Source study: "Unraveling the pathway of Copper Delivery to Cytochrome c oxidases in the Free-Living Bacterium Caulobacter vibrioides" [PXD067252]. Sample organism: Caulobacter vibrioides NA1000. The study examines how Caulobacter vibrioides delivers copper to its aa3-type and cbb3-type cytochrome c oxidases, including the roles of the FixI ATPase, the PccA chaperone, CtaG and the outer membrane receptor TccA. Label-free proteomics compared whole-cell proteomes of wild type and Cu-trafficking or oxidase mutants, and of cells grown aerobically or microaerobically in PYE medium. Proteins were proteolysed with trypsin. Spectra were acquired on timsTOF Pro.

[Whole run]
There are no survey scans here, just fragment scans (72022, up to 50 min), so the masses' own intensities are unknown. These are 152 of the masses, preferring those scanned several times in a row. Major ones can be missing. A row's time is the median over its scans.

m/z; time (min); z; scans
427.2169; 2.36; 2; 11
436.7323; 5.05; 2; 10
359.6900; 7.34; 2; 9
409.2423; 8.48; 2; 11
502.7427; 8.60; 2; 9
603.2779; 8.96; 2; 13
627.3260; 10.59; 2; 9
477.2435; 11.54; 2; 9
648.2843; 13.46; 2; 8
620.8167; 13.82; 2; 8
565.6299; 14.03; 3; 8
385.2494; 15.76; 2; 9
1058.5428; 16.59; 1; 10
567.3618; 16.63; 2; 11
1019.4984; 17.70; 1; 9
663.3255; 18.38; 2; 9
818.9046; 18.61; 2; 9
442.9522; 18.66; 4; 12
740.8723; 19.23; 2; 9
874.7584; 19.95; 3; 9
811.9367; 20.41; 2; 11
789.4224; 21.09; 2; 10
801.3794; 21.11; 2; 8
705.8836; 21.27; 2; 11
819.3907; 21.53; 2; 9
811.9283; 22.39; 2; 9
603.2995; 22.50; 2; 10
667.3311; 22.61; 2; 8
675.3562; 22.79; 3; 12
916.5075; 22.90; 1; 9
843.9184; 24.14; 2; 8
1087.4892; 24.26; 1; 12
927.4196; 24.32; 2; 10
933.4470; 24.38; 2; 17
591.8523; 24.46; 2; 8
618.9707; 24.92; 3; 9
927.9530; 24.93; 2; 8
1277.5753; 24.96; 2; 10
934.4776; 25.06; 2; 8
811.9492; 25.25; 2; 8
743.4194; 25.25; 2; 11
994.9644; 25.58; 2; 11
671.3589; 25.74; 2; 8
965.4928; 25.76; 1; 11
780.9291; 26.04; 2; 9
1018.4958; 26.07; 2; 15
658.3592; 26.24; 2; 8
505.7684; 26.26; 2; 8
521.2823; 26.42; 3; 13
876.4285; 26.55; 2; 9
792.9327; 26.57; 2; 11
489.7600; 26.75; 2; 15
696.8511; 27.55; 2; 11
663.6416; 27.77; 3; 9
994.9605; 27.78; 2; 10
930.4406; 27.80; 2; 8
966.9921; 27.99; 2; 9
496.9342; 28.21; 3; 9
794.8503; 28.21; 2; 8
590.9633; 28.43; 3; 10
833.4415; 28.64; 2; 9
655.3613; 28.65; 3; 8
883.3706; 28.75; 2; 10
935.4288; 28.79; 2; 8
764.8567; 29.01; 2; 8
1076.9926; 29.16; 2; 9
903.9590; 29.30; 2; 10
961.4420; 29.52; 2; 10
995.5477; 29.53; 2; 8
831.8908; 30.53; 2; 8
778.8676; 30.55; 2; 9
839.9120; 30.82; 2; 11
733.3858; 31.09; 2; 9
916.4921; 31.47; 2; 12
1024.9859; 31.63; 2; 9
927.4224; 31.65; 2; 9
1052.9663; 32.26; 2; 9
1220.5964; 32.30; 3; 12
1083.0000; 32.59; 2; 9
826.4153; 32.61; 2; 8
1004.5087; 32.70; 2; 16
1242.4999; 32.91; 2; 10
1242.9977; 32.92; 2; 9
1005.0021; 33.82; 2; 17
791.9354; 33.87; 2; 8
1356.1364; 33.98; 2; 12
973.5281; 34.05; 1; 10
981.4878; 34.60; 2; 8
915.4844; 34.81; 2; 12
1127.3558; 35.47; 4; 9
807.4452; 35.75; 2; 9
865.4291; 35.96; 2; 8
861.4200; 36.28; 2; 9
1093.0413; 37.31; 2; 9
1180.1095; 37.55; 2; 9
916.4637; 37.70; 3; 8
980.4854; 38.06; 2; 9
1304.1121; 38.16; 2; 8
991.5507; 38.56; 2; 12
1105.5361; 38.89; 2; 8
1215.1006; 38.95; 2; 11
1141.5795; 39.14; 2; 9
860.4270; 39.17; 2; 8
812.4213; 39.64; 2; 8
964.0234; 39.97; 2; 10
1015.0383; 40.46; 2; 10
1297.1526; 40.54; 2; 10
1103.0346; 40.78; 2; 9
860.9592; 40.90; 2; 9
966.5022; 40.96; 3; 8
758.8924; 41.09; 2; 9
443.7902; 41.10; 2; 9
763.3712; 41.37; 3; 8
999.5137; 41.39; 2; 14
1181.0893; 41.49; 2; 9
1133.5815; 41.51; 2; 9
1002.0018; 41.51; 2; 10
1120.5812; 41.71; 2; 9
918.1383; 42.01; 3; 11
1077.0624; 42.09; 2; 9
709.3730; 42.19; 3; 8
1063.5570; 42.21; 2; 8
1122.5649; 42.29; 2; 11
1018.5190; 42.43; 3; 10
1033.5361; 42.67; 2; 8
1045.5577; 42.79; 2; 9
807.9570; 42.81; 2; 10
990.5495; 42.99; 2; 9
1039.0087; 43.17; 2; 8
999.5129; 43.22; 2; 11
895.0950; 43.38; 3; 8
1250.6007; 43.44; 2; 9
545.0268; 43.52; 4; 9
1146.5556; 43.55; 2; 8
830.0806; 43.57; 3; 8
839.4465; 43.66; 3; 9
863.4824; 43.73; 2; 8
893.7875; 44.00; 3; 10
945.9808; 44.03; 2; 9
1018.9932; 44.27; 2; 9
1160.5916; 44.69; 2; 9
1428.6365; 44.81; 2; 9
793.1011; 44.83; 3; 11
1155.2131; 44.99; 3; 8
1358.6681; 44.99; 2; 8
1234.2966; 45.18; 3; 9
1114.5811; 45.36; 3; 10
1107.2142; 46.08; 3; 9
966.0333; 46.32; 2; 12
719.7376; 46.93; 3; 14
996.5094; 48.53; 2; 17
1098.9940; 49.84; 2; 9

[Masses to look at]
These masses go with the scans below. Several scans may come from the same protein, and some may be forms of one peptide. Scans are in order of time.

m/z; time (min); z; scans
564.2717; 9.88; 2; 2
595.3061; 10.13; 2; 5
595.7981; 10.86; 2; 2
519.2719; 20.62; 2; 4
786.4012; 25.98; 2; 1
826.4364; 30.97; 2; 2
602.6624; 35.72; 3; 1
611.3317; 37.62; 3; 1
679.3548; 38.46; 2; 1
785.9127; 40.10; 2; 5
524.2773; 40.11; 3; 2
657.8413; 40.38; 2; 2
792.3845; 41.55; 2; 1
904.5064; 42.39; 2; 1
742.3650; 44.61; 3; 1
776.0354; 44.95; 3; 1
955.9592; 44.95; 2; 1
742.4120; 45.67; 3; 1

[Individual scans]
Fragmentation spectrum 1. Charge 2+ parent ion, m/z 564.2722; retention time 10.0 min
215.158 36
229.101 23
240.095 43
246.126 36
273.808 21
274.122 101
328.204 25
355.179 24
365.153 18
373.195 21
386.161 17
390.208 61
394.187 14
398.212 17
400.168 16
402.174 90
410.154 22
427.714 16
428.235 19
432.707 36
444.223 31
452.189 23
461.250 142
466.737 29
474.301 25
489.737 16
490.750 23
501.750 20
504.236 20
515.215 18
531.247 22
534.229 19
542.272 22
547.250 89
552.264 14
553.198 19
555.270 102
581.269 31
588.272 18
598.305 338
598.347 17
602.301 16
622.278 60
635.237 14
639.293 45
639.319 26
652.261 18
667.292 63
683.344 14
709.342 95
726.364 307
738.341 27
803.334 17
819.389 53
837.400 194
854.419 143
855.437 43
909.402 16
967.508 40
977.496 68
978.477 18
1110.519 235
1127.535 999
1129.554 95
Putative peptide: C[+57.0215]LQQHANTR
How sure: 0.99
Protein: Uncharacterized protein (CCNA_01186, A0A0H3C8V0)
Peak assignments:
215.158 36 n/a
229.101 23 n/a
240.095 43 n/a
246.126 36 a2
273.808 21 n/a
274.122 101 b2
328.204 25 n/a
355.179 24 y6-NH3^2
365.153 18 n/a
373.195 21 n/a
386.161 17 n/a
390.208 61 y3
394.187 14 n/a
398.212 17 n/a
400.168 16 n/a
402.174 90 b3
410.154 22 n/a
427.714 16 y7^2
428.235 19 n/a
432.707 36 n/a
444.223 31 y4-NH3
452.189 23 n/a
461.250 142 y4
466.737 29 n/a
474.301 25 n/a
489.737 16 n/a
490.750 23 n/a
501.750 20 n/a
504.236 20 n/a
515.215 18 n/a
531.247 22 n/a
534.229 19 n/a
542.272 22 n/a
547.250 89 n/a
552.264 14 n/a
553.198 19 n/a
555.270 102 p-H2O^2
581.269 31 y5-NH3
588.272 18 n/a
598.305 338 y5
598.347 17 n/a
602.301 16 n/a
622.278 60 n/a
635.237 14 n/a
639.293 45 n/a
639.319 26 n/a
652.261 18 n/a
667.292 63 b5
683.344 14 n/a
709.342 95 y6-NH3
726.364 307 y6
738.341 27 b6
803.334 17 n/a
819.389 53 n/a
837.400 194 y7-NH3
854.419 143 y7
855.437 43 n/a
909.402 16 n/a
967.508 40 y8
977.496 68 n/a
978.477 18 n/a
1110.519 235 n/a
1127.535 999 p
1129.554 95 n/a

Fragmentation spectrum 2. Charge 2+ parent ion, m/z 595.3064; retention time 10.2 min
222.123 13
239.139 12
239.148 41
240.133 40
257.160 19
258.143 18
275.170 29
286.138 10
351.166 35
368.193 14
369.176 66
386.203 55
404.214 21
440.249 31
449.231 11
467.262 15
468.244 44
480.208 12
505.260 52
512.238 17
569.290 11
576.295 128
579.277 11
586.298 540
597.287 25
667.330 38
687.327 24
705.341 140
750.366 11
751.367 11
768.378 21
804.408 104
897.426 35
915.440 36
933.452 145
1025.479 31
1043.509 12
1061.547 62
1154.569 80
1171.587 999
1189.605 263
Putative peptide: QKEVEATEQK
How sure: 0.99
Protein: OmpH-like outer membrane protein (CCNA_01991, A0A0H3C992)
Peak assignments:
222.123 13 n/a
239.139 12 n/a
239.148 41 b2-H2O
240.133 40 b2-NH3
257.160 19 b2
258.143 18 y2-NH3
275.170 29 y2
286.138 10 n/a
351.166 35 n/a
368.193 14 b3-H2O
369.176 66 b3-NH3
386.203 55 b3
404.214 21 y3
440.249 31 n/a
449.231 11 n/a
467.262 15 b4-H2O
468.244 44 b4-NH3
480.208 12 n/a
505.260 52 y4
512.238 17 n/a
569.290 11 n/a
576.295 128 y5
579.277 11 n/a
586.298 540 p-H2O^2
597.287 25 b5-NH3
667.330 38 n/a
687.327 24 y6-H2O
705.341 140 y6
750.366 11 n/a
751.367 11 n/a
768.378 21 n/a
804.408 104 y7
897.426 35 b8-H2O
915.440 36 b8
933.452 145 y8
1025.479 31 b9-H2O
1043.509 12 n/a
1061.547 62 y9
1154.569 80 n/a
1171.587 999 n/a
1189.605 263 p

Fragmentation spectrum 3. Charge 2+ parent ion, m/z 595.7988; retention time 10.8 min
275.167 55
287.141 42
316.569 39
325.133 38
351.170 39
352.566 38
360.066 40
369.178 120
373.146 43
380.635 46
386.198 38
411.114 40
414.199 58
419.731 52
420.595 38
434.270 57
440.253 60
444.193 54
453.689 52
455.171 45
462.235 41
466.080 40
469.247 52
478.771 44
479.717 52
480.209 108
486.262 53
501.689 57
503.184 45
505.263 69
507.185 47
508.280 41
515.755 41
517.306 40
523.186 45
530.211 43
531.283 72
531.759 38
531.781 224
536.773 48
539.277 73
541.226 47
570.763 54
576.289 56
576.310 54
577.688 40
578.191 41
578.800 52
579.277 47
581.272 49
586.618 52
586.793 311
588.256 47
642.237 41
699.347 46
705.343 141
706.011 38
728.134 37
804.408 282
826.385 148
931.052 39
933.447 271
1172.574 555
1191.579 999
Relative to scan 2, the neutral mass is about 0.98 Da heavier. The peaks in common include that scan's y2, y4, y5, y6, y7 and y8.
Putative peptide: Q[+0.9840]KEVEATEQK
How sure: 0.95
Protein: OmpH-like outer membrane protein (CCNA_01991, A0A0H3C992)
Peak assignments:
275.167 55 y2
287.141 42 n/a
316.569 39 n/a
325.133 38 n/a
351.170 39 n/a
352.566 38 n/a
360.066 40 n/a
369.178 120 b3-H2O
373.146 43 n/a
380.635 46 n/a
386.198 38 y3-H2O
411.114 40 n/a
414.199 58 n/a
419.731 52 n/a
420.595 38 n/a
434.270 57 n/a
440.253 60 n/a
444.193 54 n/a
453.689 52 n/a
455.171 45 n/a
462.235 41 n/a
466.080 40 n/a
469.247 52 n/a
478.771 44 n/a
479.717 52 n/a
480.209 108 n/a
486.262 53 b4
501.689 57 n/a
503.184 45 n/a
505.263 69 y4
507.185 47 n/a
508.280 41 n/a
515.755 41 n/a
517.306 40 n/a
523.186 45 n/a
530.211 43 n/a
531.283 72 y9^2
531.759 38 n/a
531.781 224 n/a
536.773 48 n/a
539.277 73 n/a
541.226 47 n/a
570.763 54 n/a
576.289 56 y5
576.310 54 n/a
577.688 40 n/a
578.191 41 n/a
578.800 52 n/a
579.277 47 n/a
581.272 49 n/a
586.618 52 n/a
586.793 311 p-H2O^2
588.256 47 n/a
642.237 41 n/a
699.347 46 n/a
705.343 141 y6
706.011 38 n/a
728.134 37 n/a
804.408 282 y7
826.385 148 n/a
931.052 39 n/a
933.447 271 y8
1172.574 555 n/a
1191.579 999 n/a

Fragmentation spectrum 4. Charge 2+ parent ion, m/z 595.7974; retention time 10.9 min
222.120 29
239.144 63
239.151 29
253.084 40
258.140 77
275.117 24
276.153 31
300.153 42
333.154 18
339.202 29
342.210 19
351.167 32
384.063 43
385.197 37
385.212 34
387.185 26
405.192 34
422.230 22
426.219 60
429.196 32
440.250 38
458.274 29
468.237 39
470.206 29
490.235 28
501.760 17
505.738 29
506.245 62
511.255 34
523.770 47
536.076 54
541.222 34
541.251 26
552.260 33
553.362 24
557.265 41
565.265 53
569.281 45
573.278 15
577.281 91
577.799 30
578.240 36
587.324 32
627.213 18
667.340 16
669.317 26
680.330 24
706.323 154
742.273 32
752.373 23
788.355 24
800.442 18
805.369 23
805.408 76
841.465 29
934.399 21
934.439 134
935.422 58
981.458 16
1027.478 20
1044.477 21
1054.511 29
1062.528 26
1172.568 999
Relative to scan 2, this peptide measures about 0.98 Da heavier. Moved by the same mass: scan 2's y2 to 276.15, y3 to 405.19, y4 to 506.25, y5 to 577.28, y6 to 706.32.
Putative peptide: QKEVEATEQ[+0.9840]K
How sure: 0.99
Protein: OmpH-like outer membrane protein (CCNA_01991, A0A0H3C992)
Peak assignments:
222.120 29 n/a
239.144 63 n/a
239.151 29 b2-H2O
253.084 40 n/a
258.140 77 n/a
275.117 24 n/a
276.153 31 y2
300.153 42 internal VEA
333.154 18 n/a
339.202 29 n/a
342.210 19 n/a
351.167 32 n/a
384.063 43 n/a
385.197 37 b7-NH3^2
385.212 34 n/a
387.185 26 y3-H2O
405.192 34 y3
422.230 22 n/a
426.219 60 n/a
429.196 32 internal EVEA
440.250 38 n/a
458.274 29 n/a
468.237 39 b4-NH3
470.206 29 n/a
490.235 28 n/a
501.760 17 n/a
505.738 29 n/a
506.245 62 y4
511.255 34 n/a
523.770 47 n/a
536.076 54 n/a
541.222 34 n/a
541.251 26 n/a
552.260 33 n/a
553.362 24 n/a
557.265 41 n/a
565.265 53 n/a
569.281 45 n/a
573.278 15 n/a
577.281 91 y5
577.799 30 n/a
578.240 36 n/a
587.324 32 n/a
627.213 18 n/a
667.340 16 b6-H2O
669.317 26 n/a
680.330 24 n/a
706.323 154 y6
742.273 32 n/a
752.373 23 n/a
788.355 24 y7-NH3
800.442 18 n/a
805.369 23 n/a
805.408 76 y7
841.465 29 n/a
934.399 21 n/a
934.439 134 y8
935.422 58 n/a
981.458 16 n/a
1027.478 20 b9-NH3
1044.477 21 b9
1054.511 29 n/a
1062.528 26 y9
1172.568 999 n/a

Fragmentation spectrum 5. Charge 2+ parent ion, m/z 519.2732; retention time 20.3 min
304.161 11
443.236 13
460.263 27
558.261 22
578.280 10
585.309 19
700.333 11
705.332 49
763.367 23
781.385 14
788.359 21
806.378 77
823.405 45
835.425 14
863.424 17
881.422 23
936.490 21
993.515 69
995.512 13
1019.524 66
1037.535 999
Putative peptide: TLTFDRER
How sure: 0.99
Protein: OmpH-like outer membrane protein (CCNA_01991, A0A0H3C992)
Peak assignments:
304.161 11 y2
443.236 13 y3-NH3
460.263 27 y3
558.261 22 y4-NH3
578.280 10 b5
585.309 19 n/a
700.333 11 n/a
705.332 49 y5-NH3
763.367 23 n/a
781.385 14 n/a
788.359 21 n/a
806.378 77 y6-NH3
823.405 45 y6
835.425 14 a7
863.424 17 b7
881.422 23 n/a
936.490 21 y7
993.515 69 n/a
995.512 13 n/a
1019.524 66 n/a
1037.535 999 p

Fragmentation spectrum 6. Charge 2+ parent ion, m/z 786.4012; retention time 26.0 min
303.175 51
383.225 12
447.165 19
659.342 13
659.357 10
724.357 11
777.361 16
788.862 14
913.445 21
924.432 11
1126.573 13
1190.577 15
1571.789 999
Putative peptide: GPARPATFDIQDGAR
How sure: 0.60
Protein: LytT-family transcriptional regulator (CCNA_01682, A0A0H3C8N8), if the peptide is right
Peak assignments:
303.175 51 y3
383.225 12 n/a
447.165 19 n/a
659.342 13 y6
659.357 10 n/a
724.357 11 n/a
777.361 16 n/a
788.862 14 n/a
913.445 21 b9
924.432 11 n/a
1126.573 13 n/a
1190.577 15 y11
1571.789 999 p

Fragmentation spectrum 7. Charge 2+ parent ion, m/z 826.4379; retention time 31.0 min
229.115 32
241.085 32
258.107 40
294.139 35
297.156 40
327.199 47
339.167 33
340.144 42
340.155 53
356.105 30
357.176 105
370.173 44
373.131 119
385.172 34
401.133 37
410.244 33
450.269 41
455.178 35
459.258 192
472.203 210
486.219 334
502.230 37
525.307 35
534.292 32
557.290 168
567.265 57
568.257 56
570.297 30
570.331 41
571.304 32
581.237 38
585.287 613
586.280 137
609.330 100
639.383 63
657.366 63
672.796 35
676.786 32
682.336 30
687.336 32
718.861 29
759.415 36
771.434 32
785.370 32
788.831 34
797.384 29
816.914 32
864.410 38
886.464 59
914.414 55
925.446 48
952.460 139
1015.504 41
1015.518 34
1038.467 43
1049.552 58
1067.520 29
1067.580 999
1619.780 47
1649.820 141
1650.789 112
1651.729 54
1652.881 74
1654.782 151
Putative peptide: LDQQ[+0.9840]VPGAAALQPTNK
How sure: 0.95
Protein: OmpH-like outer membrane protein (CCNA_01991, A0A0H3C992)
Peak assignments:
229.115 32 b2
241.085 32 n/a
258.107 40 internal QQ[+0.9840]
294.139 35 n/a
297.156 40 internal PGAA
327.199 47 internal AAAL
339.167 33 b3-H2O
340.144 42 n/a
340.155 53 b3-NH3
356.105 30 n/a
357.176 105 b3
370.173 44 n/a
373.131 119 internal DQQ[+0.9840]
385.172 34 n/a
401.133 37 n/a
410.244 33 n/a
450.269 41 n/a
455.178 35 n/a
459.258 192 y4
472.203 210 internal DQQ[+0.9840]V
486.219 334 b4
502.230 37 n/a
525.307 35 n/a
534.292 32 y11^2
557.290 168 a5
567.265 57 n/a
568.257 56 b5-NH3
570.297 30 y5-NH3
570.331 41 n/a
571.304 32 n/a
581.237 38 n/a
585.287 613 b5
586.280 137 n/a
609.330 100 n/a
639.383 63 n/a
657.366 63 n/a
672.796 35 n/a
676.786 32 n/a
682.336 30 b6
687.336 32 n/a
718.861 29 n/a
759.415 36 n/a
771.434 32 y7
785.370 32 n/a
788.831 34 n/a
797.384 29 n/a
816.914 32 n/a
864.410 38 b9-NH3
886.464 59 n/a
914.414 55 n/a
925.446 48 n/a
952.460 139 b10
1015.504 41 n/a
1015.518 34 n/a
1038.467 43 n/a
1049.552 58 n/a
1067.520 29 n/a
1067.580 999 y11
1619.780 47 n/a
1649.820 141 n/a
1650.789 112 n/a
1651.729 54 n/a
1652.881 74 n/a
1654.782 151 n/a

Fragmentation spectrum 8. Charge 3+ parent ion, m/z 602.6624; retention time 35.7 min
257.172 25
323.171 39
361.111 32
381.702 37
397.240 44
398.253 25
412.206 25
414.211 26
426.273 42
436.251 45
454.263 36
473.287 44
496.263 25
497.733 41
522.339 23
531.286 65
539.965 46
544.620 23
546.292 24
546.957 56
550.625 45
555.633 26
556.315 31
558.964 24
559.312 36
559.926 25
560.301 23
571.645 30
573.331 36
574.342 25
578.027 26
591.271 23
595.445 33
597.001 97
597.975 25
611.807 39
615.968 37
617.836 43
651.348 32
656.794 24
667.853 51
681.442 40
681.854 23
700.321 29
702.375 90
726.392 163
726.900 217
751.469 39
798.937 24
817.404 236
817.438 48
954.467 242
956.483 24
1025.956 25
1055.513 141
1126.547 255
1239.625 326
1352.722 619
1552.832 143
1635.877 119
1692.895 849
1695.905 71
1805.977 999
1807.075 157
Putative peptide: LGT[-18.0106]TVLIATHDEDLVAR
How sure: 0.55
Other candidates: LGTT[-18.0106]VLIATHDEDLVAR, probability 0.30
Too few site-determining ions to place the modification firmly.
Protein: Cell division ATP-binding protein FtsE (ftsE, A0A0H3CBQ9)
Peak assignments (best match):
257.172 25 n/a
323.171 39 n/a
361.111 32 n/a
381.702 37 n/a
397.240 44 n/a
398.253 25 n/a
412.206 25 n/a
414.211 26 n/a
426.273 42 a5
436.251 45 b5-H2O
454.263 36 b5
473.287 44 n/a
496.263 25 n/a
497.733 41 n/a
522.339 23 n/a
531.286 65 n/a
539.965 46 n/a
544.620 23 n/a
546.292 24 n/a
546.957 56 n/a
550.625 45 n/a
555.633 26 n/a
556.315 31 y5-NH3
558.964 24 n/a
559.312 36 n/a
559.926 25 n/a
560.301 23 n/a
571.645 30 n/a
573.331 36 y5
574.342 25 n/a
578.027 26 n/a
591.271 23 n/a
595.445 33 n/a
597.001 97 n/a
597.975 25 n/a
611.807 39 y11-NH3^2
615.968 37 n/a
617.836 43 n/a
651.348 32 n/a
656.794 24 n/a
667.853 51 y12-H2O^2
681.442 40 n/a
681.854 23 n/a
700.321 29 n/a
702.375 90 y6
726.392 163 y13^2
726.900 217 y13^2 iso1
751.469 39 b8
798.937 24 n/a
817.404 236 y7
817.438 48 n/a
954.467 242 y8
956.483 24 n/a
1025.956 25 n/a
1055.513 141 y9
1126.547 255 y10
1239.625 326 y11
1352.722 619 y12
1552.832 143 y14
1635.877 119 y15
1692.895 849 y16
1695.905 71 n/a
1805.977 999 p
1807.075 157 n/a

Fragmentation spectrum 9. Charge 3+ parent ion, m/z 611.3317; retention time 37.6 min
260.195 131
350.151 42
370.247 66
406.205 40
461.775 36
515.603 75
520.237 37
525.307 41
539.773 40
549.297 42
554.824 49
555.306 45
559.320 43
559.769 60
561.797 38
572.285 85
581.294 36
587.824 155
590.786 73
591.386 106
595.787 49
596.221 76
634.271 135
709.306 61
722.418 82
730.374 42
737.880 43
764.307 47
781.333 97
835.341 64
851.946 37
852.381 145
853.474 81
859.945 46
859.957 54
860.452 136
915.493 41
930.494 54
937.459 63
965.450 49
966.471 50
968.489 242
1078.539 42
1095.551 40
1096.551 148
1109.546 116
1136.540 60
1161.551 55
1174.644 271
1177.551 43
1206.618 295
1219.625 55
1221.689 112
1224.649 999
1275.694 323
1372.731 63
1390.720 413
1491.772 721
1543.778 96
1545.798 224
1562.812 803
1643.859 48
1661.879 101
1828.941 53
Putative peptide: LGVATDTGAVGFMIRPAR
How sure: 0.90
Protein: ATP phosphoribosyltransferase regulatory subunit (CCNA_03627, A0A0H3CDV1)
Peak assignments:
260.195 131 n/a
350.151 42 n/a
370.247 66 n/a
406.205 40 n/a
461.775 36 n/a
515.603 75 n/a
520.237 37 n/a
525.307 41 n/a
539.773 40 n/a
549.297 42 n/a
554.824 49 n/a
555.306 45 n/a
559.320 43 y10^2
559.769 60 n/a
561.797 38 n/a
572.285 85 n/a
581.294 36 n/a
587.824 155 y11^2
590.786 73 n/a
591.386 106 n/a
595.787 49 n/a
596.221 76 n/a
634.271 135 n/a
709.306 61 n/a
722.418 82 n/a
730.374 42 n/a
737.880 43 y14-NH3^2
764.307 47 n/a
781.333 97 n/a
835.341 64 n/a
851.946 37 n/a
852.381 145 n/a
853.474 81 n/a
859.945 46 n/a
859.957 54 y17^2
860.452 136 n/a
915.493 41 n/a
930.494 54 y8-NH3
937.459 63 n/a
965.450 49 n/a
966.471 50 n/a
968.489 242 n/a
1078.539 42 n/a
1095.551 40 n/a
1096.551 148 n/a
1109.546 116 n/a
1136.540 60 n/a
1161.551 55 n/a
1174.644 271 y11
1177.551 43 n/a
1206.618 295 n/a
1219.625 55 n/a
1221.689 112 n/a
1224.649 999 n/a
1275.694 323 y12
1372.731 63 y13-H2O
1390.720 413 y13
1491.772 721 y14
1543.778 96 n/a
1545.798 224 y15-NH3
1562.812 803 y15
1643.859 48 y16-H2O
1661.879 101 y16
1828.941 53 n/a

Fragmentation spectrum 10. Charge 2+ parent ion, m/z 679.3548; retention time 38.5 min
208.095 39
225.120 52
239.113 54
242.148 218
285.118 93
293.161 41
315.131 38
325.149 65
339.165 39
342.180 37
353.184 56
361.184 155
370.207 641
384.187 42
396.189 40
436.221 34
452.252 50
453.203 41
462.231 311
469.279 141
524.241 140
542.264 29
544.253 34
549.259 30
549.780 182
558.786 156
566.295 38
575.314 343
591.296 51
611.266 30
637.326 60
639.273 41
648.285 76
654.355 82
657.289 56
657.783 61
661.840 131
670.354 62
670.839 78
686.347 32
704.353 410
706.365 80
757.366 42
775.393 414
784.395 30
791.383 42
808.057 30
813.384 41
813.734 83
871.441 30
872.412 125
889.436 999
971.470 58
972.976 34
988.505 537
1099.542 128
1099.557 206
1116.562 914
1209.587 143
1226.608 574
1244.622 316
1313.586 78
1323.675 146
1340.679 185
Putative peptide: IQQVNAELTGER
How sure: 0.99
Protein: OmpH-like outer membrane protein (CCNA_01991, A0A0H3C992)
Peak assignments:
208.095 39 n/a
225.120 52 b2-NH3
239.113 54 n/a
242.148 218 b2
285.118 93 n/a
293.161 41 n/a
315.131 38 internal NAE
325.149 65 n/a
339.165 39 n/a
342.180 37 n/a
353.184 56 b3-NH3
361.184 155 y3
370.207 641 b3
384.187 42 n/a
396.189 40 n/a
436.221 34 y8-H2O^2
452.252 50 b4-NH3
453.203 41 n/a
462.231 311 y4
469.279 141 b4
524.241 140 n/a
542.264 29 n/a
544.253 34 n/a
549.259 30 n/a
549.780 182 y10-H2O^2
558.786 156 y10^2
566.295 38 b5-NH3
575.314 343 y5
591.296 51 n/a
611.266 30 n/a
637.326 60 b6-NH3
639.273 41 n/a
648.285 76 n/a
654.355 82 b6
657.289 56 n/a
657.783 61 n/a
661.840 131 n/a
670.354 62 p-H2O^2
670.839 78 p-NH3^2
686.347 32 y6-H2O
704.353 410 y6
706.365 80 n/a
757.366 42 n/a
775.393 414 y7
784.395 30 n/a
791.383 42 n/a
808.057 30 n/a
813.384 41 n/a
813.734 83 n/a
871.441 30 n/a
872.412 125 y8-NH3
889.436 999 y8
971.470 58 y9-NH3
972.976 34 n/a
988.505 537 y9
1099.542 128 y10-NH3
1099.557 206 n/a
1116.562 914 y10
1209.587 143 n/a
1226.608 574 y11-H2O
1244.622 316 y11
1313.586 78 n/a
1323.675 146 n/a
1340.679 185 n/a

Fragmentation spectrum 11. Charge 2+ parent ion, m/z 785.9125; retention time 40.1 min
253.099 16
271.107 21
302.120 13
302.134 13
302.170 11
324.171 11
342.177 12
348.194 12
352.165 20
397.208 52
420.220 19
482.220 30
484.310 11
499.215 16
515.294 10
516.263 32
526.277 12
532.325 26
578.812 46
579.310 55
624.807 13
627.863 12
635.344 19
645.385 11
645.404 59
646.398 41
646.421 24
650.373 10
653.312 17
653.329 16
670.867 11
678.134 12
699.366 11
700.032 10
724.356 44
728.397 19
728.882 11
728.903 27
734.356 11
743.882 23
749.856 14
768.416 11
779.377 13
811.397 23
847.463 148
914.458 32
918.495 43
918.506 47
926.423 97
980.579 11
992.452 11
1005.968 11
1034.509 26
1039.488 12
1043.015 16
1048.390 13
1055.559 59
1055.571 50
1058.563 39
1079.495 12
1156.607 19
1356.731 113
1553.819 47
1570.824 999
Putative peptide: DVSLTHASDLPFLR
How sure: 0.99
Protein: Cell division ATP-binding protein FtsE (ftsE, A0A0H3CBQ9)
Peak assignments:
253.099 16 n/a
271.107 21 n/a
302.120 13 n/a
302.134 13 b3
302.170 11 internal SLT
324.171 11 n/a
342.177 12 n/a
348.194 12 n/a
352.165 20 n/a
397.208 52 b4-H2O
420.220 19 n/a
482.220 30 n/a
484.310 11 n/a
499.215 16 n/a
515.294 10 y4-NH3
516.263 32 b5
526.277 12 n/a
532.325 26 y4
578.812 46 y10^2
579.310 55 y10^2 iso1
624.807 13 n/a
627.863 12 n/a
635.344 19 y11^2
645.385 11 n/a
645.404 59 y5
646.398 41 n/a
646.421 24 n/a
650.373 10 n/a
653.312 17 n/a
653.329 16 b6
670.867 11 n/a
678.134 12 n/a
699.366 11 n/a
700.032 10 n/a
724.356 44 b7
728.397 19 y13^2
728.882 11 n/a
728.903 27 y13^2 iso1
734.356 11 n/a
743.882 23 n/a
749.856 14 n/a
768.416 11 n/a
779.377 13 n/a
811.397 23 b8
847.463 148 y7
914.458 32 n/a
918.495 43 n/a
918.506 47 y8
926.423 97 b9
980.579 11 n/a
992.452 11 n/a
1005.968 11 n/a
1034.509 26 n/a
1039.488 12 b10
1043.015 16 n/a
1048.390 13 n/a
1055.559 59 y9
1055.571 50 n/a
1058.563 39 n/a
1079.495 12 n/a
1156.607 19 y10
1356.731 113 y12
1553.819 47 n/a
1570.824 999 p

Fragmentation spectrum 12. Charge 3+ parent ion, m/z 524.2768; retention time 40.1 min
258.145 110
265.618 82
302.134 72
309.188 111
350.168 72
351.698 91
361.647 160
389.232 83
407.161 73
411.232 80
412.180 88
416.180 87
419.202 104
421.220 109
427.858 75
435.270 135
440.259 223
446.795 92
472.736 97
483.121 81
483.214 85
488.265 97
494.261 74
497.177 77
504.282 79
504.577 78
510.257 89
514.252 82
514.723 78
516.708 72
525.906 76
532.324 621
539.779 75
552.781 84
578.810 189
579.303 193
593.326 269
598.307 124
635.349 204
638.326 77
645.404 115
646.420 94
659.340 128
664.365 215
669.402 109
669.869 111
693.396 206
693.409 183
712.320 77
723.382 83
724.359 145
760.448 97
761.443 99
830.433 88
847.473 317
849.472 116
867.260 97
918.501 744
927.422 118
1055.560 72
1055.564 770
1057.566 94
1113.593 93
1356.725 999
The same neutral mass as scan 11, in a different charge state and at about the same time. Shared peaks include that scan's y4, y5, y7, y8, y9, y10^2, y11^2 and y12.
Putative peptide: DVSLTHASDLPFLR
How sure: 0.99
Protein: Cell division ATP-binding protein FtsE (ftsE, A0A0H3CBQ9)
Peak assignments:
258.145 110 n/a
265.618 82 n/a
302.134 72 b3
309.188 111 n/a
350.168 72 n/a
351.698 91 n/a
361.647 160 n/a
389.232 83 n/a
407.161 73 n/a
411.232 80 n/a
412.180 88 n/a
416.180 87 n/a
419.202 104 n/a
421.220 109 n/a
427.858 75 n/a
435.270 135 y3
440.259 223 n/a
446.795 92 n/a
472.736 97 n/a
483.121 81 n/a
483.214 85 n/a
488.265 97 n/a
494.261 74 n/a
497.177 77 n/a
504.282 79 n/a
504.577 78 n/a
510.257 89 n/a
514.252 82 n/a
514.723 78 n/a
516.708 72 n/a
525.906 76 n/a
532.324 621 y4
539.779 75 n/a
552.781 84 n/a
578.810 189 y10^2
579.303 193 n/a
593.326 269 n/a
598.307 124 n/a
635.349 204 y11^2
638.326 77 n/a
645.404 115 y5
646.420 94 n/a
659.340 128 n/a
664.365 215 n/a
669.402 109 n/a
669.869 111 y12-H2O^2
693.396 206 n/a
693.409 183 n/a
712.320 77 n/a
723.382 83 n/a
724.359 145 b7
760.448 97 n/a
761.443 99 n/a
830.433 88 y7-NH3
847.473 317 y7
849.472 116 n/a
867.260 97 n/a
918.501 744 y8
927.422 118 n/a
1055.560 72 n/a
1055.564 770 y9
1057.566 94 n/a
1113.593 93 n/a
1356.725 999 y12

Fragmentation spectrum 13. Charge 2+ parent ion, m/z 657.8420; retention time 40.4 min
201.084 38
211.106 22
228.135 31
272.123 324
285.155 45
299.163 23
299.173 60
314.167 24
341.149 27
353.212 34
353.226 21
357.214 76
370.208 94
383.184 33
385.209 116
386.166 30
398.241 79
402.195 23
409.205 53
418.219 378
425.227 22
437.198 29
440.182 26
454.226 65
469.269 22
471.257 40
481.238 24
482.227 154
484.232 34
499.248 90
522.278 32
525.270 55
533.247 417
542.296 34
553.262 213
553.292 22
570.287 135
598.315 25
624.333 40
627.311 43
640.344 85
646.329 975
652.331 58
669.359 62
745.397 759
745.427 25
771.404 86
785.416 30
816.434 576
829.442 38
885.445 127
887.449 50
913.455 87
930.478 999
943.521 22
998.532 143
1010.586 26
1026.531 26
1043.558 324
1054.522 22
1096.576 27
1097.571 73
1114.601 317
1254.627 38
Putative peptide: AEALNAVLDGWR
How sure: 0.99
Protein: ATP phosphoribosyltransferase regulatory subunit (CCNA_03627, A0A0H3CDV1)
Peak assignments:
201.084 38 b2
211.106 22 n/a
228.135 31 internal LN
272.123 324 b3
285.155 45 internal NAV
299.163 23 n/a
299.173 60 internal ALN
314.167 24 n/a
341.149 27 n/a
353.212 34 n/a
353.226 21 n/a
357.214 76 a4
370.208 94 internal ALNA
383.184 33 n/a
385.209 116 b4
386.166 30 n/a
398.241 79 internal LNAV
402.195 23 n/a
409.205 53 n/a
418.219 378 y3
425.227 22 n/a
437.198 29 n/a
440.182 26 n/a
454.226 65 n/a
469.269 22 n/a
471.257 40 a5
481.238 24 b5-H2O
482.227 154 b5-NH3
484.232 34 n/a
499.248 90 b5
522.278 32 y9^2
525.270 55 n/a
533.247 417 y4
542.296 34 a6
553.262 213 b6-NH3
553.292 22 n/a
570.287 135 b6
598.315 25 n/a
624.333 40 n/a
627.311 43 n/a
640.344 85 n/a
646.329 975 y5
652.331 58 b7-NH3
669.359 62 b7
745.397 759 y6
745.427 25 n/a
771.404 86 n/a
785.416 30 n/a
816.434 576 y7
829.442 38 n/a
885.445 127 n/a
887.449 50 n/a
913.455 87 y8-NH3
930.478 999 y8
943.521 22 n/a
998.532 143 n/a
1010.586 26 n/a
1026.531 26 y9-NH3
1043.558 324 y9
1054.522 22 n/a
1096.576 27 y10-H2O
1097.571 73 y10-NH3
1114.601 317 y10
1254.627 38 n/a

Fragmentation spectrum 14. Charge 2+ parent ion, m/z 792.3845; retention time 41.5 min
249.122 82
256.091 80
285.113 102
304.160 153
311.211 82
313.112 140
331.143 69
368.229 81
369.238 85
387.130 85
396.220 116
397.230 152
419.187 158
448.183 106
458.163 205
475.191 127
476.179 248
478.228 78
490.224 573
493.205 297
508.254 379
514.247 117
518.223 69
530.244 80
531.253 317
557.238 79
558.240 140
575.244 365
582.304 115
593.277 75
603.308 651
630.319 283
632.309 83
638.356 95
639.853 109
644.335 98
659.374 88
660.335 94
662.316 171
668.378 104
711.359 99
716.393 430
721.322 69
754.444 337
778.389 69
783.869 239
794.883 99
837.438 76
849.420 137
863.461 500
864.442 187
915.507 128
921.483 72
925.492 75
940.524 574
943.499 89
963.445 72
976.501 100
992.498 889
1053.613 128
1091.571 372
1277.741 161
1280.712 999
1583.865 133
Putative peptide: SAGNYVEFILADER
How sure: 0.99
Protein: LytT-family transcriptional regulator (CCNA_01682, A0A0H3C8N8)
Peak assignments:
249.122 82 n/a
256.091 80 n/a
285.113 102 n/a
304.160 153 y2
311.211 82 n/a
313.112 140 b4-NH3
331.143 69 n/a
368.229 81 n/a
369.238 85 n/a
387.130 85 n/a
396.220 116 n/a
397.230 152 n/a
419.187 158 y3
448.183 106 n/a
458.163 205 n/a
475.191 127 b5-H2O
476.179 248 b5-NH3
478.228 78 n/a
490.224 573 y4
493.205 297 b5
508.254 379 n/a
514.247 117 n/a
518.223 69 n/a
530.244 80 n/a
531.253 317 n/a
557.238 79 n/a
558.240 140 n/a
575.244 365 b6-NH3
582.304 115 n/a
593.277 75 n/a
603.308 651 y5
630.319 283 n/a
632.309 83 n/a
638.356 95 n/a
639.853 109 n/a
644.335 98 n/a
659.374 88 n/a
660.335 94 n/a
662.316 171 n/a
668.378 104 n/a
711.359 99 n/a
716.393 430 y6
721.322 69 n/a
754.444 337 n/a
778.389 69 n/a
783.869 239 p-NH3^2
794.883 99 n/a
837.438 76 n/a
849.420 137 n/a
863.461 500 y7
864.442 187 n/a
915.507 128 n/a
921.483 72 n/a
925.492 75 n/a
940.524 574 n/a
943.499 89 n/a
963.445 72 n/a
976.501 100 n/a
992.498 889 y8
1053.613 128 n/a
1091.571 372 y9
1277.741 161 n/a
1280.712 999 n/a
1583.865 133 n/a
Probable second peptide in the scan: TFGPGAIWIPASPAAK [z=2] - b2 (249.12), b6 (531.25), b7 (644.34), y8 (754.44), y9 (940.52), b9 (943.50), y10 (1053.61)

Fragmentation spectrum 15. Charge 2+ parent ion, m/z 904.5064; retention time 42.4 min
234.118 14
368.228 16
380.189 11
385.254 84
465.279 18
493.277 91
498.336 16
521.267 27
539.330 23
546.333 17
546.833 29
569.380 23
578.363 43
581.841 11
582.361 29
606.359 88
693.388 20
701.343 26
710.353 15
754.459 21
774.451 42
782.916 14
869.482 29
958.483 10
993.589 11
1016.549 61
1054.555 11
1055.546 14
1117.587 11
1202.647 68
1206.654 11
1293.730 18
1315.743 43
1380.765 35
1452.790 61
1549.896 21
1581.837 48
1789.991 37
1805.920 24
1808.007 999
Putative peptide: LLEHLSVFDNAALPLR
How sure: 0.99
Protein: Cell division ATP-binding protein FtsE (ftsE, A0A0H3CBQ9)
Peak assignments:
234.118 14 n/a
368.228 16 y3-NH3
380.189 11 internal LEH
385.254 84 y3
465.279 18 a4
493.277 91 b4
498.336 16 y4
521.267 27 n/a
539.330 23 n/a
546.333 17 n/a
546.833 29 n/a
569.380 23 y5
578.363 43 a5
581.841 11 n/a
582.361 29 n/a
606.359 88 b5
693.388 20 b6
701.343 26 n/a
710.353 15 n/a
754.459 21 y7
774.451 42 b7-H2O
782.916 14 y14-NH3^2
869.482 29 y8
958.483 10 n/a
993.589 11 n/a
1016.549 61 y9
1054.555 11 b9
1055.546 14 n/a
1117.587 11 n/a
1202.647 68 y11
1206.654 11 n/a
1293.730 18 n/a
1315.743 43 y12
1380.765 35 n/a
1452.790 61 y13
1549.896 21 n/a
1581.837 48 y14
1789.991 37 n/a
1805.920 24 n/a
1808.007 999 p

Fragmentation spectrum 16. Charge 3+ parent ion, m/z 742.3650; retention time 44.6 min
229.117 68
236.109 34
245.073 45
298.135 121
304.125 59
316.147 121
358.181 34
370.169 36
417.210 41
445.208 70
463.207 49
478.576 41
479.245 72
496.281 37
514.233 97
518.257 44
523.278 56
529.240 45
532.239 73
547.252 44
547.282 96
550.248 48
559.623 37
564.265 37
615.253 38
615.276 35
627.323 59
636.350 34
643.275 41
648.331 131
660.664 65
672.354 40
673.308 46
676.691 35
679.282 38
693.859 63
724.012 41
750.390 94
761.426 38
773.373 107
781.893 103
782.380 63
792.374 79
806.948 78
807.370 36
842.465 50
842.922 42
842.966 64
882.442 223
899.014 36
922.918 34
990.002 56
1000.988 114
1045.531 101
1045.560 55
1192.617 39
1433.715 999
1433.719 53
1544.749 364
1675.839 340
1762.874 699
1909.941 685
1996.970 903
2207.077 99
Putative peptide: DISFSLEPGSFHFLTGASGAGK
How sure: 0.99
Protein: Cell division ATP-binding protein FtsE (ftsE, A0A0H3CBQ9)
Peak assignments:
229.117 68 b2
236.109 34 n/a
245.073 45 n/a
298.135 121 b3-H2O
304.125 59 n/a
316.147 121 b3
358.181 34 n/a
370.169 36 n/a
417.210 41 n/a
445.208 70 b4-H2O
463.207 49 n/a
478.576 41 n/a
479.245 72 n/a
496.281 37 n/a
514.233 97 n/a
518.257 44 n/a
523.278 56 y11^2
529.240 45 n/a
532.239 73 b5-H2O
547.252 44 n/a
547.282 96 y7
550.248 48 b5
559.623 37 n/a
564.265 37 n/a
615.253 38 n/a
615.276 35 n/a
627.323 59 n/a
636.350 34 n/a
643.275 41 n/a
648.331 131 y8
660.664 65 n/a
672.354 40 n/a
673.308 46 internal PGSFHF
676.691 35 n/a
679.282 38 n/a
693.859 63 n/a
724.012 41 n/a
750.390 94 n/a
761.426 38 y9
773.373 107 y16-NH3^2
781.893 103 y16^2
782.380 63 n/a
792.374 79 b7
806.948 78 n/a
807.370 36 n/a
842.465 50 n/a
842.922 42 n/a
842.966 64 n/a
882.442 223 n/a
899.014 36 n/a
922.918 34 n/a
990.002 56 n/a
1000.988 114 n/a
1045.531 101 y11
1045.560 55 n/a
1192.617 39 y12
1433.715 999 n/a
1433.719 53 y15
1544.749 364 y16-H2O
1675.839 340 y17
1762.874 699 y18
1909.941 685 y19
1996.970 903 y20
2207.077 99 n/a

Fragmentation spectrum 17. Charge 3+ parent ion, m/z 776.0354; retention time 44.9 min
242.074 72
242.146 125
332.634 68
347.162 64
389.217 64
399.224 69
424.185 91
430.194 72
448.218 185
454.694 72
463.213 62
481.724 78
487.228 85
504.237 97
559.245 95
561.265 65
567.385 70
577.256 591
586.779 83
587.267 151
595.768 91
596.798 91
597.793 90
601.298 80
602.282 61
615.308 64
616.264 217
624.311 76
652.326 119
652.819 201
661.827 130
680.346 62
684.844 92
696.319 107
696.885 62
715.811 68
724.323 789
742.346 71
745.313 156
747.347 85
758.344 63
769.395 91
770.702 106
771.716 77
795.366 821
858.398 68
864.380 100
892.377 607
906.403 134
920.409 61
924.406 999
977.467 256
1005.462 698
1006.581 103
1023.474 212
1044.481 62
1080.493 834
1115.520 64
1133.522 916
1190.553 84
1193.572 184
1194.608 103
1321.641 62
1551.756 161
Putative peptide: GSDRAEEFLQLGVEAFETGDR
How sure: 0.99
Protein: ATP phosphoribosyltransferase regulatory subunit (CCNA_03627, A0A0H3CDV1)
Peak assignments:
242.074 72 b3-H2O
242.146 125 n/a
332.634 68 n/a
347.162 64 y3
389.217 64 internal FLQ
399.224 69 internal LGVE
424.185 91 n/a
430.194 72 n/a
448.218 185 y4
454.694 72 n/a
463.213 62 n/a
481.724 78 n/a
487.228 85 b5
504.237 97 n/a
559.245 95 y5-H2O
561.265 65 n/a
567.385 70 n/a
577.256 591 y5
586.779 83 n/a
587.267 151 n/a
595.768 91 n/a
596.798 91 n/a
597.793 90 n/a
601.298 80 n/a
602.282 61 n/a
615.308 64 n/a
616.264 217 b6
624.311 76 n/a
652.326 119 b12^2
652.819 201 y12-NH3^2
661.827 130 n/a
680.346 62 n/a
684.844 92 n/a
696.319 107 n/a
696.885 62 n/a
715.811 68 n/a
724.323 789 y6
742.346 71 n/a
745.313 156 b7
747.347 85 n/a
758.344 63 n/a
769.395 91 n/a
770.702 106 n/a
771.716 77 n/a
795.366 821 y7
858.398 68 n/a
864.380 100 a8
892.377 607 b8
906.403 134 y8-H2O
920.409 61 n/a
924.406 999 y8
977.467 256 a9
1005.462 698 b9
1006.581 103 n/a
1023.474 212 y9
1044.481 62 n/a
1080.493 834 y10
1115.520 64 b10-H2O
1133.522 916 b10
1190.553 84 n/a
1193.572 184 y11
1194.608 103 n/a
1321.641 62 y12
1551.756 161 n/a

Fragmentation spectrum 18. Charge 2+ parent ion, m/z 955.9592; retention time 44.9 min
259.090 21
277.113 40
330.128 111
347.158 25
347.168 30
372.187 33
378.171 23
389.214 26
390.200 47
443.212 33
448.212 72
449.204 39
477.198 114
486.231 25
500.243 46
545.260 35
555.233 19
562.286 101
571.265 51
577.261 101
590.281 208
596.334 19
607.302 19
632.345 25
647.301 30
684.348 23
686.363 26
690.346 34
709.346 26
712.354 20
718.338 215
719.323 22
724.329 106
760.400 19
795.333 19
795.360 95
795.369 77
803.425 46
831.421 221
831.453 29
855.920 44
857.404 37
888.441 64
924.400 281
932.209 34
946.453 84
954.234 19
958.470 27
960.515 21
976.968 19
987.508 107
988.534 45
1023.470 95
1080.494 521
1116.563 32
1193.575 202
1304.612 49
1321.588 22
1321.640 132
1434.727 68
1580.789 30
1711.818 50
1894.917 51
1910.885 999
Compared with scan 17, this peptide measures about 415.18 Da lighter. The peaks in common include scan 17's y5, y6, y7, y8, y9, y10, y11 and y12. Moved by the same mass: that scan's b7 to 330.13 (b3 here), b8 to 477.20 (b4 here), b9 to 590.28 (b5 here), b10 to 718.34 (b6 here).
Putative peptide: AEEFLQLGVEAFETGDR
How sure: 0.99
Protein: ATP phosphoribosyltransferase regulatory subunit (CCNA_03627, A0A0H3CDV1)
Peak assignments:
259.090 21 internal EE
277.113 40 n/a
330.128 111 b3
347.158 25 n/a
347.168 30 y3
372.187 33 n/a
378.171 23 n/a
389.214 26 internal FLQ
390.200 47 internal EFL
443.212 33 n/a
448.212 72 y4
449.204 39 a4
477.198 114 b4
486.231 25 n/a
500.243 46 n/a
545.260 35 n/a
555.233 19 n/a
562.286 101 a5
571.265 51 n/a
577.261 101 y5
590.281 208 b5
596.334 19 n/a
607.302 19 n/a
632.345 25 n/a
647.301 30 n/a
684.348 23 n/a
686.363 26 n/a
690.346 34 a6
709.346 26 y13-NH3^2
712.354 20 n/a
718.338 215 b6
719.323 22 n/a
724.329 106 y6
760.400 19 n/a
795.333 19 n/a
795.360 95 y7
795.369 77 n/a
803.425 46 a7
831.421 221 b7
831.453 29 n/a
855.920 44 y15^2
857.404 37 n/a
888.441 64 b8
924.400 281 y8
932.209 34 n/a
946.453 84 n/a
954.234 19 n/a
958.470 27 n/a
960.515 21 n/a
976.968 19 n/a
987.508 107 b9
988.534 45 n/a
1023.470 95 y9
1080.494 521 y10
1116.563 32 b10
1193.575 202 y11
1304.612 49 y12-NH3
1321.588 22 n/a
1321.640 132 y12
1434.727 68 y13
1580.789 30 n/a
1711.818 50 n/a
1894.917 51 n/a
1910.885 999 n/a

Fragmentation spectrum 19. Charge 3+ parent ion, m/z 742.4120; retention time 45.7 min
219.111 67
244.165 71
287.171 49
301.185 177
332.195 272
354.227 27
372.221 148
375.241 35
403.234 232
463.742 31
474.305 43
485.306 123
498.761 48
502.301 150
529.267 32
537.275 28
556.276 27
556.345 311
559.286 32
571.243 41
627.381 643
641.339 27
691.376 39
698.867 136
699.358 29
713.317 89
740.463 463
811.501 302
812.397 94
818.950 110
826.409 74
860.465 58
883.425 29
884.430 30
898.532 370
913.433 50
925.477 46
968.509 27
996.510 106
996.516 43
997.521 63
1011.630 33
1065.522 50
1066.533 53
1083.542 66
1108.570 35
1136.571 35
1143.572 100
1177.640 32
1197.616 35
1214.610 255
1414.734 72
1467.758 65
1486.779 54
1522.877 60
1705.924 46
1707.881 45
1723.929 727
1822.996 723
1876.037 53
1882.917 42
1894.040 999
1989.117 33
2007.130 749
Putative peptide: AFLAVSDRPDAALSAIAALAGPK
How sure: 0.99
Protein: ATP phosphoribosyltransferase regulatory subunit (CCNA_03627, A0A0H3CDV1)
Peak assignments:
219.111 67 b2
244.165 71 y2
287.171 49 n/a
301.185 177 y3
332.195 272 b3
354.227 27 n/a
372.221 148 y4
375.241 35 n/a
403.234 232 b4
463.742 31 n/a
474.305 43 a5
485.306 123 y5
498.761 48 n/a
502.301 150 b5
529.267 32 n/a
537.275 28 n/a
556.276 27 n/a
556.345 311 y6
559.286 32 n/a
571.243 41 n/a
627.381 643 y7
641.339 27 n/a
691.376 39 n/a
698.867 136 b14-H2O^2
699.358 29 b14-NH3^2
713.317 89 n/a
740.463 463 y8
811.501 302 y9
812.397 94 n/a
818.950 110 y17^2
826.409 74 n/a
860.465 58 b8
883.425 29 n/a
884.430 30 n/a
898.532 370 y10
913.433 50 n/a
925.477 46 n/a
968.509 27 n/a
996.510 106 n/a
996.516 43 n/a
997.521 63 n/a
1011.630 33 n/a
1065.522 50 n/a
1066.533 53 n/a
1083.542 66 n/a
1108.570 35 n/a
1136.571 35 n/a
1143.572 100 b11
1177.640 32 n/a
1197.616 35 n/a
1214.610 255 b12
1414.734 72 b14
1467.758 65 b15-H2O
1486.779 54 n/a
1522.877 60 n/a
1705.924 46 y18-H2O
1707.881 45 n/a
1723.929 727 y18
1822.996 723 y19
1876.037 53 y20-H2O
1882.917 42 n/a
1894.040 999 y20
1989.117 33 y21-H2O
2007.130 749 y21

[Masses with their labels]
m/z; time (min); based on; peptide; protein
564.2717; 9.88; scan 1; C[+57.0215]LQQHANTR; Uncharacterized protein (A0A0H3C8V0)
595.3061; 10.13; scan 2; QKEVEATEQK; OmpH-like outer membrane protein (A0A0H3C992)
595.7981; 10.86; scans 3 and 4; QKEVEATEQ[+0.9840]K; OmpH-like outer membrane protein (A0A0H3C992)
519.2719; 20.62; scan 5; TLTFDRER; OmpH-like outer membrane protein (A0A0H3C992)
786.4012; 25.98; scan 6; GPARPATFDIQDGAR (uncertain); LytT-family transcriptional regulator (A0A0H3C8N8), if the peptide is right
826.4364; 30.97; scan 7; LDQQ[+0.9840]VPGAAALQPTNK; OmpH-like outer membrane protein (A0A0H3C992)
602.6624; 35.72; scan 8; LGT[-18.0106]TVLIATHDEDLVAR (site uncertain); ftsE
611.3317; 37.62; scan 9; LGVATDTGAVGFMIRPAR; ATP phosphoribosyltransferase regulatory subunit (A0A0H3CDV1)
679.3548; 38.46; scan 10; IQQVNAELTGER; OmpH-like outer membrane protein (A0A0H3C992)
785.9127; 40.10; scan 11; DVSLTHASDLPFLR; ftsE
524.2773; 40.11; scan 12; DVSLTHASDLPFLR; ftsE
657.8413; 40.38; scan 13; AEALNAVLDGWR; ATP phosphoribosyltransferase regulatory subunit (A0A0H3CDV1)
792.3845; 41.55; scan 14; SAGNYVEFILADER; LytT-family transcriptional regulator (A0A0H3C8N8)
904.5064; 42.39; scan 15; LLEHLSVFDNAALPLR; ftsE
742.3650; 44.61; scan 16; DISFSLEPGSFHFLTGASGAGK; ftsE
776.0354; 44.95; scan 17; GSDRAEEFLQLGVEAFETGDR; ATP phosphoribosyltransferase regulatory subunit (A0A0H3CDV1)
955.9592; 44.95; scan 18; AEEFLQLGVEAFETGDR; ATP phosphoribosyltransferase regulatory subunit (A0A0H3CDV1)
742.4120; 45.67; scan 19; AFLAVSDRPDAALSAIAALAGPK; ATP phosphoribosyltransferase regulatory subunit (A0A0H3CDV1)

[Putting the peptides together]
- Scans 2, 3, 4, 5, 7 and 10: 4 peptides of OmpH-like outer membrane protein (CCNA_01991, A0A0H3C992). These scans cover residues 71-82, 126-135 and 189-212 of its 212 residues.
- Scans 8, 11, 12, 15 and 16: 4 peptides of Cell division ATP-binding protein FtsE (ftsE, A0A0H3CBQ9). These scans cover residues 33-54, 78-91, 103-118 and 199-215 of its 235 residues.
- Scans 9, 13, 17, 18 and 19: 5 peptides of ATP phosphoribosyltransferase regulatory subunit (CCNA_03627, A0A0H3CDV1). These scans cover residues 108-128, 268-302 and 362-379 of its 386 residues.